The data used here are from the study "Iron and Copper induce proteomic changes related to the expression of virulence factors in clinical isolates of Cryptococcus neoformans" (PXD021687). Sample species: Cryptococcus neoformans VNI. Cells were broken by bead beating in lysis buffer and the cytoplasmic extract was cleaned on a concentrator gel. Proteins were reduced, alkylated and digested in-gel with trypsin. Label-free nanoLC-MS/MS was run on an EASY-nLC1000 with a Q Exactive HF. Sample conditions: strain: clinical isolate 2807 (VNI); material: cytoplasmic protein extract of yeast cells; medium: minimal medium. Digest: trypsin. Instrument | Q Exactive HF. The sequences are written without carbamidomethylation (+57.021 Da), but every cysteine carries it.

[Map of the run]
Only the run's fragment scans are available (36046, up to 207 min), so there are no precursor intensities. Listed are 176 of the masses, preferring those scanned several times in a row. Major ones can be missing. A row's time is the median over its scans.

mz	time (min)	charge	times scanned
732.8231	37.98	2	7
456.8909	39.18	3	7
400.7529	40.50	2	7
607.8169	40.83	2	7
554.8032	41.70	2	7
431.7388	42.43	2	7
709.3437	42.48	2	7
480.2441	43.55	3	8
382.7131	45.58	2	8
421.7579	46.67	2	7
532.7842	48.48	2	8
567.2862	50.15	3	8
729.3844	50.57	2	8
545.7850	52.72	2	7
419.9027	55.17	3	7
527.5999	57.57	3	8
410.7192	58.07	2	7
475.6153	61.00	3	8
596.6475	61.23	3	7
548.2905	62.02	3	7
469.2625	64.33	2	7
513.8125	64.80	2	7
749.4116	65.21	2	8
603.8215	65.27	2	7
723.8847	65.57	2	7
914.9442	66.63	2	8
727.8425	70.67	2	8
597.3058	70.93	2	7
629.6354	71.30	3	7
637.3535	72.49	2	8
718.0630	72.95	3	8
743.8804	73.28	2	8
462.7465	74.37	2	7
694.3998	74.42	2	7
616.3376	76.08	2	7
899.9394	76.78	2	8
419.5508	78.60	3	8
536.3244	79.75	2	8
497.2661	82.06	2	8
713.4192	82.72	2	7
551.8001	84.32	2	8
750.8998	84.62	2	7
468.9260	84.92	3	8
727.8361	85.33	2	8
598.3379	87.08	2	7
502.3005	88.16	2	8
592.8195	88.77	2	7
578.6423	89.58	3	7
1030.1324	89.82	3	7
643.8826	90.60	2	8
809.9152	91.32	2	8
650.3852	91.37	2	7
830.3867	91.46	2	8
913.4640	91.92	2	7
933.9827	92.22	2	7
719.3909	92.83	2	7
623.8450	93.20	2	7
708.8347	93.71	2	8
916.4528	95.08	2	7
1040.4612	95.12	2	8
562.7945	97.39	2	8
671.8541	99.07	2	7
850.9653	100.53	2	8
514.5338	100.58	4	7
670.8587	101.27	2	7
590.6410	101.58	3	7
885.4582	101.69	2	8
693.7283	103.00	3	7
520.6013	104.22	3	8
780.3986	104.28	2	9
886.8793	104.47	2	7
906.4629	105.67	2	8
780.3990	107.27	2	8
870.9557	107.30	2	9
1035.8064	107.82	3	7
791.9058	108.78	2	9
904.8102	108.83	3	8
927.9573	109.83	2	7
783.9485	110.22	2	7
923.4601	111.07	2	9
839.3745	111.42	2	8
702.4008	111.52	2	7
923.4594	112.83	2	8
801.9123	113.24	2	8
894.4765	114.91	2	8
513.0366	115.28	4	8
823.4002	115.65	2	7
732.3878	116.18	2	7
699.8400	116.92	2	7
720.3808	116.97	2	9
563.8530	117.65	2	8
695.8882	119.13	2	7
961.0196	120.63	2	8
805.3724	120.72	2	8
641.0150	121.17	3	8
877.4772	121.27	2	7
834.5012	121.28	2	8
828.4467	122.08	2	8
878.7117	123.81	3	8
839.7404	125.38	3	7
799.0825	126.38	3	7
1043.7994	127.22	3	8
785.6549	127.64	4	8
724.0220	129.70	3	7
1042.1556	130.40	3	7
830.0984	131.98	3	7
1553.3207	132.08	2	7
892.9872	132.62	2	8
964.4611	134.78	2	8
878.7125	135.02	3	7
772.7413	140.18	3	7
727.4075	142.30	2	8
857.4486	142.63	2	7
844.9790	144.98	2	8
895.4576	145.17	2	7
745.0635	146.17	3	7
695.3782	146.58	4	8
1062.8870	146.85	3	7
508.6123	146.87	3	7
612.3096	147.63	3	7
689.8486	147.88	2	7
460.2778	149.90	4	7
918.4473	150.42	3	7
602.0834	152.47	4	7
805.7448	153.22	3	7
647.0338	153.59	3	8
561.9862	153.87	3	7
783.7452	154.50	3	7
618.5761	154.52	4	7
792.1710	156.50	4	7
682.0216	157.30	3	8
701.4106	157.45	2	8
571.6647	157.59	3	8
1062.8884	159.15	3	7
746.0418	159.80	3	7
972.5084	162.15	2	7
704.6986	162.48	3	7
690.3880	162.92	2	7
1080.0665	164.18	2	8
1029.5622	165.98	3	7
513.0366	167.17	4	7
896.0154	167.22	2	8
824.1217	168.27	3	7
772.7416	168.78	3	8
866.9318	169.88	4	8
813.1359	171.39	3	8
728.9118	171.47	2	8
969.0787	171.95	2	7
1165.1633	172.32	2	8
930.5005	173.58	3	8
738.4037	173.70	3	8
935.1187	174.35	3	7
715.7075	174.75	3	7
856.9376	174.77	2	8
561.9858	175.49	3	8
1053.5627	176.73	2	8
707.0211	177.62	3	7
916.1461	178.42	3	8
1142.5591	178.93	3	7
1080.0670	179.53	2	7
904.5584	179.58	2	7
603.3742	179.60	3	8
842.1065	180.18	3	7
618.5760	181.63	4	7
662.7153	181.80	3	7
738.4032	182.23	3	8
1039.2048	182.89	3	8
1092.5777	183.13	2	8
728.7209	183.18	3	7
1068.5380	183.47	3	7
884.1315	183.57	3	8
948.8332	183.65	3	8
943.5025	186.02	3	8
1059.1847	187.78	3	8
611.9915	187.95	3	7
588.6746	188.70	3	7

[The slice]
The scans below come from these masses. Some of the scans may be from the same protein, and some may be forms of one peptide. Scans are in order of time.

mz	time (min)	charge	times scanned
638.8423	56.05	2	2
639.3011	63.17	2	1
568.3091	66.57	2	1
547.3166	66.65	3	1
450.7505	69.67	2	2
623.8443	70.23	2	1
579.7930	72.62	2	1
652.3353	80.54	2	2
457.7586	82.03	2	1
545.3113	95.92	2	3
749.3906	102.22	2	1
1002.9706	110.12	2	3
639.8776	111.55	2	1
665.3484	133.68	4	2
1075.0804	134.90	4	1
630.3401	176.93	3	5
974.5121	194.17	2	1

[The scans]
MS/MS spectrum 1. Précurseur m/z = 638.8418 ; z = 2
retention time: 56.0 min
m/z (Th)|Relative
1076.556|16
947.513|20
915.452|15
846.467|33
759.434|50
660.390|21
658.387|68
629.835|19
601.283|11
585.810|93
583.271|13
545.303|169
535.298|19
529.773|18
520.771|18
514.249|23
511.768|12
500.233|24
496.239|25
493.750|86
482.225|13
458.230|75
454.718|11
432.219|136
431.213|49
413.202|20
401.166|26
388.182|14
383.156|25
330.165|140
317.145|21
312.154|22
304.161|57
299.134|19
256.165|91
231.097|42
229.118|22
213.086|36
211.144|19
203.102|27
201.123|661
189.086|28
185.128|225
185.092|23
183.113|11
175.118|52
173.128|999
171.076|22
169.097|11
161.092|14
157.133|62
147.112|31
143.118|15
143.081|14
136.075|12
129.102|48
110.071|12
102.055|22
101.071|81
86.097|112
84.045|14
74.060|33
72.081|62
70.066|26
Sequence: TVETSTLLQER
Match probability: 0.99
From: Diphosphomevalonate decarboxylase (CNAG_05125, J9VRT5)
Assignments: y1 +R 175.118, y2 +E 304.161, y3 +Q 432.219, y4 +L 545.303, y5 +L 658.387, y6 +T 759.434, y7 +S 846.467, y8 +T 947.513, y9 +E 1076.556, b2 +TV 201.123, b3 +E 330.165, b4 +T 431.213, y9-18^2 529.773, b2-18 183.113, b3-18 312.154, b4-18 413.202, b5-18 500.233, b6-18 601.283, a1 74.060, a2 173.128, p-18^2 629.835, TS-28 internal 161.092, TS-18 internal 171.076, TS internal 189.086, ET-28 internal 203.102, ET-18 internal 213.086, VE internal 229.118, ET internal 231.097, imm V 72.081, imm E-18 84.045, imm L/I 86.097, imm Q 101.071, imm E 102.055

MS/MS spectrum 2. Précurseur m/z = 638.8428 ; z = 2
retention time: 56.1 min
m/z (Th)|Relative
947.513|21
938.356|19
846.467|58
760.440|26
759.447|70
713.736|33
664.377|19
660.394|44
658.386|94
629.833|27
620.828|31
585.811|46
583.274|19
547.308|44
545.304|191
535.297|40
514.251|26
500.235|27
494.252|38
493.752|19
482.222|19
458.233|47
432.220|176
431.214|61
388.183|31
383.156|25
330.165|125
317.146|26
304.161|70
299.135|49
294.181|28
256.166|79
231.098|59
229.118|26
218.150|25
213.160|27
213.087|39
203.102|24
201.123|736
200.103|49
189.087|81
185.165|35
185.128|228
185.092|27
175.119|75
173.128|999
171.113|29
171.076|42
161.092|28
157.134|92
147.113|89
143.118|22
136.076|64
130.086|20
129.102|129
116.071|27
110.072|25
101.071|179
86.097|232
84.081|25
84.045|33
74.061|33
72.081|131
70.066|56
Same precursor as scan 1 and at about the same time. Shared peaks include that scan's b4, y1, y2, y3, y4, y5, y7 and y8.
Sequence: TVETSTLLQER
Match probability: 0.99
From: Diphosphomevalonate decarboxylase (CNAG_05125, J9VRT5)
Assignments: y1 +R 175.119, y2 +E 304.161, y3 +Q 432.220, y4 +L 545.304, y5 +L 658.386, y7 +ST 846.467, y8 +T 947.513, b2 +TV 201.123, b3 +E 330.165, b4 +T 431.214, b5-18 500.235, a1 74.061, a2 173.128, p-18^2 629.833, TS-28 internal 161.092, TS-18 internal 171.076, TS internal 189.087, ET-28 internal 203.102, ET-18 internal 213.087, VE internal 229.118, ET internal 231.098, imm V 72.081, imm E-18 84.045, imm L/I 86.097, imm Q 101.071

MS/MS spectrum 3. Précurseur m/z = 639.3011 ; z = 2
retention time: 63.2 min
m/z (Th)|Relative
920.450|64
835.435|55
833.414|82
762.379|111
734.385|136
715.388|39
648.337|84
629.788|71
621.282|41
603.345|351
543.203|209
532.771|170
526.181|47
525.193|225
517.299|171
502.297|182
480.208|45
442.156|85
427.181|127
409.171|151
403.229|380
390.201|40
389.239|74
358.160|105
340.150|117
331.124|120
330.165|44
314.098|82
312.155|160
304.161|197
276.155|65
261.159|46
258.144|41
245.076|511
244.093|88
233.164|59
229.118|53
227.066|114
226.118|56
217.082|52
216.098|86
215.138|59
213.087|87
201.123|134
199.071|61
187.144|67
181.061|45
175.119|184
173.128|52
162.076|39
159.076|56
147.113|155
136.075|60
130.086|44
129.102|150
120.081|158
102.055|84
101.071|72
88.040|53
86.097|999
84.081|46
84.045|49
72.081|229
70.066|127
Sequence: EDISANMGALEK
Match probability: 0.90
From: Urease accessory protein 7 (URE7, J9VEN6)
Assignments: y1 +K 147.113, y2 +E 276.155, y3 +L 389.239, y5 +GA 517.299, y6 +M 648.337, y7 +N 762.379, y8 +A 833.414, y9 +S 920.450, b2 +ED 245.076, b3 +I 358.160, y1-18 129.102, y1-17 130.086, y2-18 258.144, b2-18 227.066, b3-18 340.150, b4-18 427.181, a1 102.055, a2 217.082, a3 330.165, imm E-18 84.045, imm K-17 84.081, imm L/I 86.097, imm D 88.040

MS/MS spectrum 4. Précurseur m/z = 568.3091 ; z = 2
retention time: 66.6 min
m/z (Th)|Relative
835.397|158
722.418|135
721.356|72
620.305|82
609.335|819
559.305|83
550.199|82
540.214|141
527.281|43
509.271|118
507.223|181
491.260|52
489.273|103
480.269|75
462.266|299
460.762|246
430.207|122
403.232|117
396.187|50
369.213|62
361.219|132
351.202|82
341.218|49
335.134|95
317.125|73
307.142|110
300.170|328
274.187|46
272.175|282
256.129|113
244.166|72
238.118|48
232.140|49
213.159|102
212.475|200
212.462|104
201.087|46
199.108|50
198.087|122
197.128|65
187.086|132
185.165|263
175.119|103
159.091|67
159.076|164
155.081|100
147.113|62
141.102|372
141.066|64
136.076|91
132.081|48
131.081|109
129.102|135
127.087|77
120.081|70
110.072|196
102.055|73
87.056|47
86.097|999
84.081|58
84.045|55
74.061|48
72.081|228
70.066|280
Sequence: GTGPTLFTSVR
Match probability: 0.99
From: Urease accessory protein 7 (URE7, J9VEN6)
Assignments: y1 +R 175.119, y2 +V 274.187, y3 +S 361.219, y4 +T 462.266, y5 +F 609.335, y6 +L 722.418, y8^2 +PT 460.762, y9^2 +G 489.273, b2 +GT 159.076, b6 527.281, y7-18^2 403.232, y9-18^2 480.269, b2-18 141.066, b3-18 198.087, b5-18 396.187, b6-18 509.271, a2 131.081, p-18^2 559.305, GP-28 internal 127.087, GP internal 155.081, PT internal 199.108, TGP-18 internal 238.118, TGP internal 256.129, GPTL internal 369.213, imm P 70.066, imm V 72.081, imm T 74.061, imm L/I 86.097, imm F 120.081

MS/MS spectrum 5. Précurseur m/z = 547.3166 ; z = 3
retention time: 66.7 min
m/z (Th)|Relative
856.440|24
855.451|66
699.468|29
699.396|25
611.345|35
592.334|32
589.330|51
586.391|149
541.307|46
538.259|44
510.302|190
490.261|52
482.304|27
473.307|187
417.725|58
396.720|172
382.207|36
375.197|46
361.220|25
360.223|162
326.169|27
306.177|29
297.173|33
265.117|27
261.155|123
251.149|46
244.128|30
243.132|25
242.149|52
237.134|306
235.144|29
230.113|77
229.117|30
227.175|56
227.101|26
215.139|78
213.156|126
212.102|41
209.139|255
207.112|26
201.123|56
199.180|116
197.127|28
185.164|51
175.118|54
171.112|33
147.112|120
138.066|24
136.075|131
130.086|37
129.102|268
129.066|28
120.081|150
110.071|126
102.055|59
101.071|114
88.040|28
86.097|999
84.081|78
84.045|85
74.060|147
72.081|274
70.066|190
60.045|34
Sequence: KGGPGITQSDLLIVNK
Match probability: 0.99
From: Urease accessory protein 7 (URE7, J9VEN6)
Assignments: y1 +K 147.112, y1^2 74.060, y2 +N 261.155, y3 +V 360.223, y4 +I 473.307, y5 +L 586.391, y6 +L 699.468, y13^2 699.396, b6 510.302, b7 +T 611.345, b7^2 306.177, y1-18 129.102, y1-17 130.086, y2-17 244.128, b7-18^2 297.173, a6 482.304, p-18^3 541.307, GI internal 171.112, IT-18 internal 197.127, LL-28 internal 199.180, DL-28 internal 201.123, GGP internal 212.102, IT internal 215.139, LL internal 227.175, DL internal 229.117, TQ internal 230.113, imm S 60.045, imm P 70.066, imm V 72.081, imm Q-17 84.045, imm K-17 84.081, imm L/I 86.097, imm D 88.040, imm Q 101.071

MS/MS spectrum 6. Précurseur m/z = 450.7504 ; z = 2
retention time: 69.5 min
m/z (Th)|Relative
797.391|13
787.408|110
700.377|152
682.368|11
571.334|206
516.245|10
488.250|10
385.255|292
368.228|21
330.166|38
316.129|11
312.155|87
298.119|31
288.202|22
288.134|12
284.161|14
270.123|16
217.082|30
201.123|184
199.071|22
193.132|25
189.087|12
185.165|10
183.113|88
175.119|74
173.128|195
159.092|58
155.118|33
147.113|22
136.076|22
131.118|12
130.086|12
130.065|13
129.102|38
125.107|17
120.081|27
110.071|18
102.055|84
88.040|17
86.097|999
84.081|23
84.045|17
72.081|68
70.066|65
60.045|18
Sequence: LSEWPLR
Match probability: 0.99
From: Diphosphomevalonate decarboxylase (CNAG_05125, J9VRT5)
Assignments: y1 +R 175.119, y2 +L 288.202, y3 +P 385.255, y4 +W 571.334, y5 +E 700.377, y6 +S 787.408, b2 +LS 201.123, b3 +E 330.166, b4 +W 516.245, y3-17 368.228, y5-18 682.368, b2-18 183.113, b3-18 312.155, a2 173.128, a4 488.250, SE-28 internal 189.087, SE-18 internal 199.071, SE internal 217.082, EW-28 internal 288.134, EW-18 internal 298.119, EW internal 316.129, imm S 60.045, imm P 70.066, imm E-18 84.045, imm L/I 86.097, imm E 102.055, imm W 159.092

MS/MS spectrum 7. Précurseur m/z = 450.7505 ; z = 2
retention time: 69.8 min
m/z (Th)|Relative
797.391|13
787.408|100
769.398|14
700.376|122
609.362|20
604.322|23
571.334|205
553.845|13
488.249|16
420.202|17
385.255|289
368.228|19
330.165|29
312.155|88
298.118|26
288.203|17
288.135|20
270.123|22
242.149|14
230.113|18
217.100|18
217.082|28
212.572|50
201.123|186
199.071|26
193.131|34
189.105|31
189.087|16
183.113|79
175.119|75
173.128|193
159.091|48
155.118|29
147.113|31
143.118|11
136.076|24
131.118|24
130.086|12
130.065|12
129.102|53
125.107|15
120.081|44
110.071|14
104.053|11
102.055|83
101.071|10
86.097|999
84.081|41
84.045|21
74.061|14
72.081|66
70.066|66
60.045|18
Same precursor as scan 6 and at about the same time. Recurring here: scan 6's b2, b3, y1, y2, y3, y4, y5 and y6.
Sequence: LSEWPLR
Match probability: 0.99
From: Diphosphomevalonate decarboxylase (CNAG_05125, J9VRT5)
Assignments: y1 +R 175.119, y2 +L 288.203, y3 +P 385.255, y4 +W 571.334, y5 +E 700.376, y6 +S 787.408, b2 +LS 201.123, b3 +E 330.165, y3-17 368.228, y6-18 769.398, b2-18 183.113, b3-18 312.155, a2 173.128, SE-28 internal 189.087, SE-18 internal 199.071, SE internal 217.082, imm S 60.045, imm P 70.066, imm E-18 84.045, imm L/I 86.097, imm E 102.055, imm W 159.091

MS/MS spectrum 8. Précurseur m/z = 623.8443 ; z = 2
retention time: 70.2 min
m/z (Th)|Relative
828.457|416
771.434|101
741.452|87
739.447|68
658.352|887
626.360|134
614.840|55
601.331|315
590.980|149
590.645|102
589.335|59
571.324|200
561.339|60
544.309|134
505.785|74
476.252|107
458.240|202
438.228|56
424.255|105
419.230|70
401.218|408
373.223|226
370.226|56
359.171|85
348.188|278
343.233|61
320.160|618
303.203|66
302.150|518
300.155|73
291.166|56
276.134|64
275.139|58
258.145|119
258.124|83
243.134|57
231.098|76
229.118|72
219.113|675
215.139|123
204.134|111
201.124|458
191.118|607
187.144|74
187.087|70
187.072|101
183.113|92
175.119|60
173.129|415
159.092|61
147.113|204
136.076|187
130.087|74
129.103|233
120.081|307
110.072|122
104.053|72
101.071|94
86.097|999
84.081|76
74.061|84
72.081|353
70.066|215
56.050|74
Sequence: AFTVGIGGPVGSGK
Match probability: 0.99
From: Urease accessory protein 7 (URE7, J9VEN6)
Assignments: y1 +K 147.113, y2 +G 204.134, y3 +S 291.166, y4 +G 348.188, y6 +PV 544.309, y7 +G 601.331, y8 +G 658.352, y9 +I 771.434, y10 +G 828.457, b2 +AF 219.113, b3 +T 320.160, b4 +V 419.230, b5 +G 476.252, b6 +I 589.335, y1-18 129.103, y1-17 130.087, y12-18^2 505.785, b3-18 302.150, b4-18 401.218, b5-18 458.240, b6-18 571.324, a2 191.118, a6 561.339, p-18^2 614.840, TV-28 internal 173.129, TV-18 internal 183.113, TV internal 201.124, TVG internal 258.145, imm P 70.066, imm V 72.081, imm T 74.061, imm K-17 84.081, imm L/I 86.097, imm F 120.081

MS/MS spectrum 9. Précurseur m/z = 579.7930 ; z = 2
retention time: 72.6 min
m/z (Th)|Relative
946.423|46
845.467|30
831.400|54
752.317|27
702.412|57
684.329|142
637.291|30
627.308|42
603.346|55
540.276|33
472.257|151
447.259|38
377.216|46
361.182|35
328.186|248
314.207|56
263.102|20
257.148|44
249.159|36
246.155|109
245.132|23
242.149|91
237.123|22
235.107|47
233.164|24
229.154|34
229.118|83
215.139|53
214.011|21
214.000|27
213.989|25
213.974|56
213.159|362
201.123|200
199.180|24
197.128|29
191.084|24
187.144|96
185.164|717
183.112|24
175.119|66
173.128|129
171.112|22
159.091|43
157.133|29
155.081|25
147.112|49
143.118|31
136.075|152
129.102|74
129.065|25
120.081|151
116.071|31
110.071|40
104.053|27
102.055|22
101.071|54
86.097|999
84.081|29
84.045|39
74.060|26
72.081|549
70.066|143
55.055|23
Sequence: no peptide assigned

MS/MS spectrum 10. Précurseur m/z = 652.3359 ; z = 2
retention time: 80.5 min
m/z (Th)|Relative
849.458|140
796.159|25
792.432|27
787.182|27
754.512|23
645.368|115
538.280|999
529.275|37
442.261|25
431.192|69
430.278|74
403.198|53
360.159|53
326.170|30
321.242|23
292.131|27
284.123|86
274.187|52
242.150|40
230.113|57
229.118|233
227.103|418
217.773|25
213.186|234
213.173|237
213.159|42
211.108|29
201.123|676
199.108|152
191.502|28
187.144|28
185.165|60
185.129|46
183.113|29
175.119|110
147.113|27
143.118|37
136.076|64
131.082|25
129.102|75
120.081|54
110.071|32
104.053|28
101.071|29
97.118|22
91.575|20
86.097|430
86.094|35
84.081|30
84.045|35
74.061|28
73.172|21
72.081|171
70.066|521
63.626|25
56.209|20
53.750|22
Sequence: DLPEGFNTGVVR
Match probability: 0.99
From: Diphosphomevalonate decarboxylase (CNAG_05125, J9VRT5)
Assignments: y1 +R 175.119, y2 +V 274.187, y4 +GV 430.278, y6 +NT 645.368, y7 +F 792.432, y8 +G 849.458, y10^2 +PE 538.280, b2 +DL 229.118, b3 +P 326.170, y10-18^2 529.275, b2-18 211.108, a2 201.123, PE-28 internal 199.108, PE internal 227.103, PEG internal 284.123, PEGF internal 431.192, imm P 70.066, imm V 72.081, imm T 74.061, imm E-18 84.045, imm L/I 86.097, imm F 120.081

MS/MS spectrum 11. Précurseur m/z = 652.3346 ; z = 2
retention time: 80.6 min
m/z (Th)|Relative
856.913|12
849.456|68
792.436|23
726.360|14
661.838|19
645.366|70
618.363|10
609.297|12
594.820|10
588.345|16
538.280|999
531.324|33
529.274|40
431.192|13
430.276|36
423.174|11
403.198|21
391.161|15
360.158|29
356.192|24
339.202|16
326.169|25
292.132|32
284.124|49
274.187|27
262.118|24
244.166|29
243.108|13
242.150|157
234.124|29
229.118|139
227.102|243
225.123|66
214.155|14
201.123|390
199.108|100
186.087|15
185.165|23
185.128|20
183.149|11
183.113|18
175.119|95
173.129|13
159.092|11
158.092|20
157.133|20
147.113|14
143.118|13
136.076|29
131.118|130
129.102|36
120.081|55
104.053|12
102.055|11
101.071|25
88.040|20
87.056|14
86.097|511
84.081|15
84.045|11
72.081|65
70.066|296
The same precursor as scan 10 and at about the same time. The peaks in common include scan 10's b3, y1, y2, y4, y6, y7, y8 and y10^2.
Sequence: DLPEGFNTGVVR
Match probability: 0.99
From: Diphosphomevalonate decarboxylase (CNAG_05125, J9VRT5)
Assignments: y1 +R 175.119, y2 +V 274.187, y4 +GV 430.276, y5 +T 531.324, y6 +N 645.366, y7 +F 792.436, y8 +G 849.456, y10^2 +PE 538.280, y11^2 +L 594.820, b2 +DL 229.118, b3 +P 326.169, y1-17 158.092, y10-18^2 529.274, a1 88.040, a2 201.123, PE-28 internal 199.108, PE internal 227.102, FN-28 internal 234.124, FN internal 262.118, PEG internal 284.124, PEGF internal 431.192, imm P 70.066, imm V 72.081, imm E-18 84.045, imm L/I 86.097, imm N 87.056, imm E 102.055, imm F 120.081

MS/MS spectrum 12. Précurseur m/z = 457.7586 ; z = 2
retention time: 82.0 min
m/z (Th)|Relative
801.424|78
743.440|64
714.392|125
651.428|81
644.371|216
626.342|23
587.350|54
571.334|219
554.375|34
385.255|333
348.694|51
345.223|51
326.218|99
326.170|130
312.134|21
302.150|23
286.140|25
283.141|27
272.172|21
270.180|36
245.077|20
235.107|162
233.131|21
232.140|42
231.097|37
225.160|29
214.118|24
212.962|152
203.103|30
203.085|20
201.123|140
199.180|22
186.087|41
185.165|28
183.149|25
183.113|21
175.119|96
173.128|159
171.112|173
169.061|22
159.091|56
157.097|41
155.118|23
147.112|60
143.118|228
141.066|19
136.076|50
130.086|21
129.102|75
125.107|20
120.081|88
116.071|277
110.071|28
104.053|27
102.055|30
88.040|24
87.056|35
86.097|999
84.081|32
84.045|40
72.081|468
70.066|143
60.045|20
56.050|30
Against scan 7, this peptide measures about 14.02 Da heavier. Recurring here: scan 7's b2, y1, y3 and y4. Shifted by that mass: scan 7's y5 to 714.392, y6 to 801.424.
Sequence: LSE(me)WPLR
Match probability: 0.90
From: Diphosphomevalonate decarboxylase (CNAG_05125, J9VRT5)
Assignments: y1 +R 175.119, y3 +PL 385.255, y4 +W 571.334, y5 +E(me) 714.392, y6 +S 801.424, b2 +LS 201.123, y5-18^2 348.694, b2-18 183.113, b3-18 326.170, a2 173.128, SE(me)-28 internal 203.103, SE(me) internal 231.097, imm S 60.045, imm P 70.066, imm L/I 86.097, imm W 159.091

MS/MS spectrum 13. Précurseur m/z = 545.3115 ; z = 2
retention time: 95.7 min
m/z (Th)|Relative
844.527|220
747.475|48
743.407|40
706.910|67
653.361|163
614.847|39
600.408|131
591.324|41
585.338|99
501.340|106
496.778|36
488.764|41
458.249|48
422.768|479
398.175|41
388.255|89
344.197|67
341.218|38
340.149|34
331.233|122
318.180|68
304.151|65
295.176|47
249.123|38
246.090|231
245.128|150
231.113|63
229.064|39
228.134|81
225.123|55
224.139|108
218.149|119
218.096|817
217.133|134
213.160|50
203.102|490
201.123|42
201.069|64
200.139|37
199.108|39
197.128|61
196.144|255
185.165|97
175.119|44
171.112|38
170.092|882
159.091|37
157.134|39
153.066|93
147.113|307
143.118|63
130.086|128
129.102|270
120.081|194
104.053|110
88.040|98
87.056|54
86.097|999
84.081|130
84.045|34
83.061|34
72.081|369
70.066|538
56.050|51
Sequence: NMPFVLGAIK
Match probability: 0.95
Could also be: NMPFVLGIAK, probability 0.05
Two adjacent residues could be the other way round.
From: Diphosphomevalonate decarboxylase (CNAG_05125, J9VRT5)
Assignments for the first candidate: y1 +K 147.113, y3 +AI 331.233, y4 +G 388.255, y5 +L 501.340, y6 +V 600.408, y7 +F 747.475, y8 +P 844.527, y8^2 422.768, b2 +NM 246.090, y1-18 129.102, y1-17 130.086, b2-17 229.064, a1 87.056, a2 218.096, LG-28 internal 143.118, LG internal 171.112, VL-28 internal 185.165, VL internal 213.160, PF-28 internal 217.133, PF internal 245.128, VLGA internal 341.218, PFV internal 344.197, PFVLGA internal 585.338, imm P 70.066, imm V 72.081, imm K-17 84.081, imm L/I 86.097, imm M 104.053, imm F 120.081

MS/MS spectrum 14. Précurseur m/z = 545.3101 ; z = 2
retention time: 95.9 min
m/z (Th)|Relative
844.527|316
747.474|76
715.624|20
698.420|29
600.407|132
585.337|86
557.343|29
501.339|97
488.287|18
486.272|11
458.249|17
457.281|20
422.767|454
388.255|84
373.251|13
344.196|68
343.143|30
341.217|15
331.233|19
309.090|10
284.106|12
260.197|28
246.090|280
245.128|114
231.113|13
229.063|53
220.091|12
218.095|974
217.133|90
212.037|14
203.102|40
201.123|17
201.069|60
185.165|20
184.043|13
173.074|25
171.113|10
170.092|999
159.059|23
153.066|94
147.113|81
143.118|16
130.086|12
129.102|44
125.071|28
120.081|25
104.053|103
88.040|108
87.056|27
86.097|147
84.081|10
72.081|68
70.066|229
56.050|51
The same precursor as scan 13 and at about the same time. Recurring here: that scan's y1, y3, y4, y5, y6, y7, y8 and y8^2.
Sequence: NMPFVLGAIK
Match probability: 0.99
From: Diphosphomevalonate decarboxylase (CNAG_05125, J9VRT5)
Assignments: y1 +K 147.113, y2 +I 260.197, y3 +A 331.233, y4 +G 388.255, y5 +L 501.339, y6 +V 600.407, y7 +F 747.474, y8 +P 844.527, y8^2 422.767, y9^2 +M 488.287, b2 +NM 246.090, b3 +P 343.143, y1-18 129.102, y1-17 130.086, b2-17 229.063, a1 87.056, a2 218.095, LG-28 internal 143.118, LG internal 171.113, PF-28 internal 217.133, PF internal 245.128, VLGA internal 341.217, PFV internal 344.196, PFVL internal 457.281, PFVLGA internal 585.337, imm P 70.066, imm V 72.081, imm K-17 84.081, imm L/I 86.097, imm M 104.053, imm F 120.081

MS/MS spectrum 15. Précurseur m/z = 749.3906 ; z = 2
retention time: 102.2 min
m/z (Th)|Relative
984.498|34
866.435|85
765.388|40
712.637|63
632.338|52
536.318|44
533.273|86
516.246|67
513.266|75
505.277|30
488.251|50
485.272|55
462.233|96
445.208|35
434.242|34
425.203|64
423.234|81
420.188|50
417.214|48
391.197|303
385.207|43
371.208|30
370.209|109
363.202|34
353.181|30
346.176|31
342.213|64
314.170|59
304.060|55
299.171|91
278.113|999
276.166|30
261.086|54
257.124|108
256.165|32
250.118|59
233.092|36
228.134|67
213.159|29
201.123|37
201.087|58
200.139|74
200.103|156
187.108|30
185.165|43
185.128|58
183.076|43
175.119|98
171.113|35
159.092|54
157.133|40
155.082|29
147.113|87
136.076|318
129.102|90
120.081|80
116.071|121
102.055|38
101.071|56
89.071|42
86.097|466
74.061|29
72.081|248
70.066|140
Sequence: YNIAAVTNDIFTR
Match probability: 0.99
From: Urease accessory protein 7 (URE7, J9VEN6)
Assignments: y1 +R 175.119, y2 +T 276.166, y3 +F 423.234, y4 +I 536.318, y6 +ND 765.388, y7 +T 866.435, b2 +YN 278.113, b3 +I 391.197, b4 +A 462.233, b5 +A 533.273, b6 +V 632.338, b2-17 261.086, b4-17 445.208, b5-17 516.246, a2 250.118, a3 363.202, a4 434.242, a5 505.277, IA-28 internal 157.133, AV internal 171.113, IA internal 185.128, NI-28 internal 200.139, VT internal 201.123, NI internal 228.134, IAA internal 256.165, NIA internal 299.171, NIAA internal 370.209, imm V 72.081, imm T 74.061, imm L/I 86.097, imm F 120.081, imm Y 136.076

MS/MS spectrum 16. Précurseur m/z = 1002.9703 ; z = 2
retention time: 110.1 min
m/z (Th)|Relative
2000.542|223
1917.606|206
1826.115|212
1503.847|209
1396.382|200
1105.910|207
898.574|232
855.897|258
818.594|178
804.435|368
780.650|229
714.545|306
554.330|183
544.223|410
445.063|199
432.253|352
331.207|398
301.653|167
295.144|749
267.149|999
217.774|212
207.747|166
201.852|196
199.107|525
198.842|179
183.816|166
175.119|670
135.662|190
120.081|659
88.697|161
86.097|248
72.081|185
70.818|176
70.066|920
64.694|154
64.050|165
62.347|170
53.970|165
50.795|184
Sequence: FFPTSEEFESPFQTGVR
Match probability: 0.90
From: Diphosphomevalonate decarboxylase (CNAG_05125, J9VRT5)
Assignments: y1 +R 175.119, y3 +GV 331.207, y4 +T 432.253, y7 +PFQ 804.435, y15^2 855.897, b2 +FF 295.144, a2 267.149, PT internal 199.107, PTSEE internal 544.223, imm P 70.066, imm V 72.081, imm F 120.081

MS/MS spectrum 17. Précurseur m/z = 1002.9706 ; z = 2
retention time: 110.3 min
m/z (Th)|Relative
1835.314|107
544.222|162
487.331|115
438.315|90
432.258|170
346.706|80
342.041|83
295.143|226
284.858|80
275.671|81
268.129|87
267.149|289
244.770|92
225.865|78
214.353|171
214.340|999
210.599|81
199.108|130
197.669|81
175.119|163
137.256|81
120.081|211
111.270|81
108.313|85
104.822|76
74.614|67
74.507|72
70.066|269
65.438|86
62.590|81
The same precursor as scan 16 and at about the same time. Recurring here: that scan's b2, y1 and y4.
Sequence: FFPTSEEFESPFQTGVR
Match probability: 0.60
From: Diphosphomevalonate decarboxylase (CNAG_05125, J9VRT5), if the peptide is right
Assignments: y1 +R 175.119, y4 +TGV 432.258, b2 +FF 295.143, a2 267.149, PTSEE internal 544.222, imm P 70.066, imm F 120.081

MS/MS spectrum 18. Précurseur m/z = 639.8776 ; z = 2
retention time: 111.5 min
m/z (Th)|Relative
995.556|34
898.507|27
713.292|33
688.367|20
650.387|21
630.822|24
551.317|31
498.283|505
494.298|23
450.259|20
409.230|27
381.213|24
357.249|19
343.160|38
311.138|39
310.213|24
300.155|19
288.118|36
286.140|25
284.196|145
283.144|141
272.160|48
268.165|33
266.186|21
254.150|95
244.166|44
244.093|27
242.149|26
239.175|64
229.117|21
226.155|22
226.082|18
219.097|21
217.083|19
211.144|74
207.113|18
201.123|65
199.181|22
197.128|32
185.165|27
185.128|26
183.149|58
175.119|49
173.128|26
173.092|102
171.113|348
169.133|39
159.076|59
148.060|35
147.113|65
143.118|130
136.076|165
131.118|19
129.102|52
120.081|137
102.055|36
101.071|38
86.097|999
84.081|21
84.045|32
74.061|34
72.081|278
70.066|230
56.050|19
Sequence: GILPPLMLEAPK
Match probability: 0.99
From: Solute carrier family 25 (Mitochondrial 2-oxodicarboxylate transporter), member 21 (CNAG_01752, J9VZ91)
Assignments: y1 +K 147.113, y2 +P 244.166, y6 688.367, y8 +PL 898.507, y9 +P 995.556, y9^2 498.283, b2 +GI 171.113, b3 +L 284.196, y1-18 129.102, y2-18 226.155, b3-18 266.186, a2 143.118, LP-28 internal 183.149, LP internal 211.144, imm P 70.066, imm E-18 84.045, imm K-17 84.081, imm L/I 86.097, imm E 102.055

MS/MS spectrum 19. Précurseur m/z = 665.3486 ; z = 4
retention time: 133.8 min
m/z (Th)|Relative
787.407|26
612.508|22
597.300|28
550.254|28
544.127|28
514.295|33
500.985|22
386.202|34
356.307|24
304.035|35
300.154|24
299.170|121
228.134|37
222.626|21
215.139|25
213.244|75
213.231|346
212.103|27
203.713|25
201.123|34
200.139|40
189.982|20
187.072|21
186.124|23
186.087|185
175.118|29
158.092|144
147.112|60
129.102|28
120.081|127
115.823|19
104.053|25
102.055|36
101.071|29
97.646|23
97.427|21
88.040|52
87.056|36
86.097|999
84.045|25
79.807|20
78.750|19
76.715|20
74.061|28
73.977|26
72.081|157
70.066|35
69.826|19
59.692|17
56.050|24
Sequence: unknown

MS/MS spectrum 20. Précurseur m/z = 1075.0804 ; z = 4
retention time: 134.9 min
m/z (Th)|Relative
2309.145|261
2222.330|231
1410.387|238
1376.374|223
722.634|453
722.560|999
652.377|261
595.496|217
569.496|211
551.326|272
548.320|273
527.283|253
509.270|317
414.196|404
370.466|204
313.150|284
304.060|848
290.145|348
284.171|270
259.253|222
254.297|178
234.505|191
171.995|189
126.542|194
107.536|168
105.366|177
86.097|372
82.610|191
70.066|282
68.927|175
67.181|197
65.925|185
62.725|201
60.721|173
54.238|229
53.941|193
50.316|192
Sequence: unidentified

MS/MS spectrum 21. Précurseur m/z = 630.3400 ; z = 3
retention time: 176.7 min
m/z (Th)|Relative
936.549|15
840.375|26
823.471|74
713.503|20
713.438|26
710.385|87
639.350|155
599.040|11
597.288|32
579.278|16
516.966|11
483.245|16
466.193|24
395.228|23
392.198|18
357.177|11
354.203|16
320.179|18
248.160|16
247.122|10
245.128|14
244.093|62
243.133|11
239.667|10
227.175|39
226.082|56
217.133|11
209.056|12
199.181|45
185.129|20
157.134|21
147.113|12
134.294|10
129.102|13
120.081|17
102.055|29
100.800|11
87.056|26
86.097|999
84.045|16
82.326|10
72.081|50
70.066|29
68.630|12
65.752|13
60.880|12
Sequence: not identified

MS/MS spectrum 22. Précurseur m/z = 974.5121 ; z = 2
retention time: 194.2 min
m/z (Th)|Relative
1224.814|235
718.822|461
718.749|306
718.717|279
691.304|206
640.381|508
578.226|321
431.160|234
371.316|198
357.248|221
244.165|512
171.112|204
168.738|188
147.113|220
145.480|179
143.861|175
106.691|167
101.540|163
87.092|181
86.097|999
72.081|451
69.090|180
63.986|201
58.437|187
Sequence: (ac)-MEQFIYQNIVPWLPK
Match probability: 0.90
From: Uncharacterized protein (CNAG_00967, J9VTX5)
Assignments: y1 +K 147.113, y2 +P 244.165, y3 +L 357.248, y5 +PW 640.381, b3 +(ac)-MEQ 431.160, b4 +F 578.226, b5 +I 691.304, imm V 72.081, imm L/I 86.097

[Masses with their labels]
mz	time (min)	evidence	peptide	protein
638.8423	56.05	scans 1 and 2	TVETSTLLQER	Diphosphomevalonate decarboxylase (J9VRT5)
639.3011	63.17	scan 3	EDISANMGALEK	URE7
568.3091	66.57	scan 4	GTGPTLFTSVR	URE7
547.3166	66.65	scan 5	KGGPGITQSDLLIVNK	URE7
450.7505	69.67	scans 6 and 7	LSEWPLR	Diphosphomevalonate decarboxylase (J9VRT5)
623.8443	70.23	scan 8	AFTVGIGGPVGSGK	URE7
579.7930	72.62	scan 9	unknown	-
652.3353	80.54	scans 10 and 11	DLPEGFNTGVVR	Diphosphomevalonate decarboxylase (J9VRT5)
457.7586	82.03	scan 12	LSE(me)WPLR	Diphosphomevalonate decarboxylase (J9VRT5)
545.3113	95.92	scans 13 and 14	NMPFVLGAIK	Diphosphomevalonate decarboxylase (J9VRT5)
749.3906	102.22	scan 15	YNIAAVTNDIFTR	URE7
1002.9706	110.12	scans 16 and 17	FFPTSEEFESPFQTGVR	Diphosphomevalonate decarboxylase (J9VRT5)
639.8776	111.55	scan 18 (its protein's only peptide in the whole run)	GILPPLMLEAPK	Solute carrier family 25 (Mitochondrial 2-oxodicarboxylate transporter), member 21 (J9VZ91) (rests on one peptide)
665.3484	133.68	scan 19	unknown	-
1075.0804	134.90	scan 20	unknown	-
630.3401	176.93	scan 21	unknown	-
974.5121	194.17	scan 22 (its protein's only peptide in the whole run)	(ac)-MEQFIYQNIVPWLPK	Uncharacterized protein (J9VTX5) (rests on one peptide)

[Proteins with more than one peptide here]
- Scans 1, 2, 6, 7, 10, 11, 12, 13, 14 and 16: 5 peptides of Diphosphomevalonate decarboxylase (CNAG_05125, J9VRT5). These scans cover residues 100-106, 216-226, 315-324 and 326-354 of its 395 residues. Scan 17 may belong here too.
- Scans 3, 4, 5, 8 and 15: 5 peptides of Urease accessory protein 7 (URE7, J9VEN6). These scans cover residues 108-121, 136-148, 180-191, 237-252 and 275-285 of its 312 residues.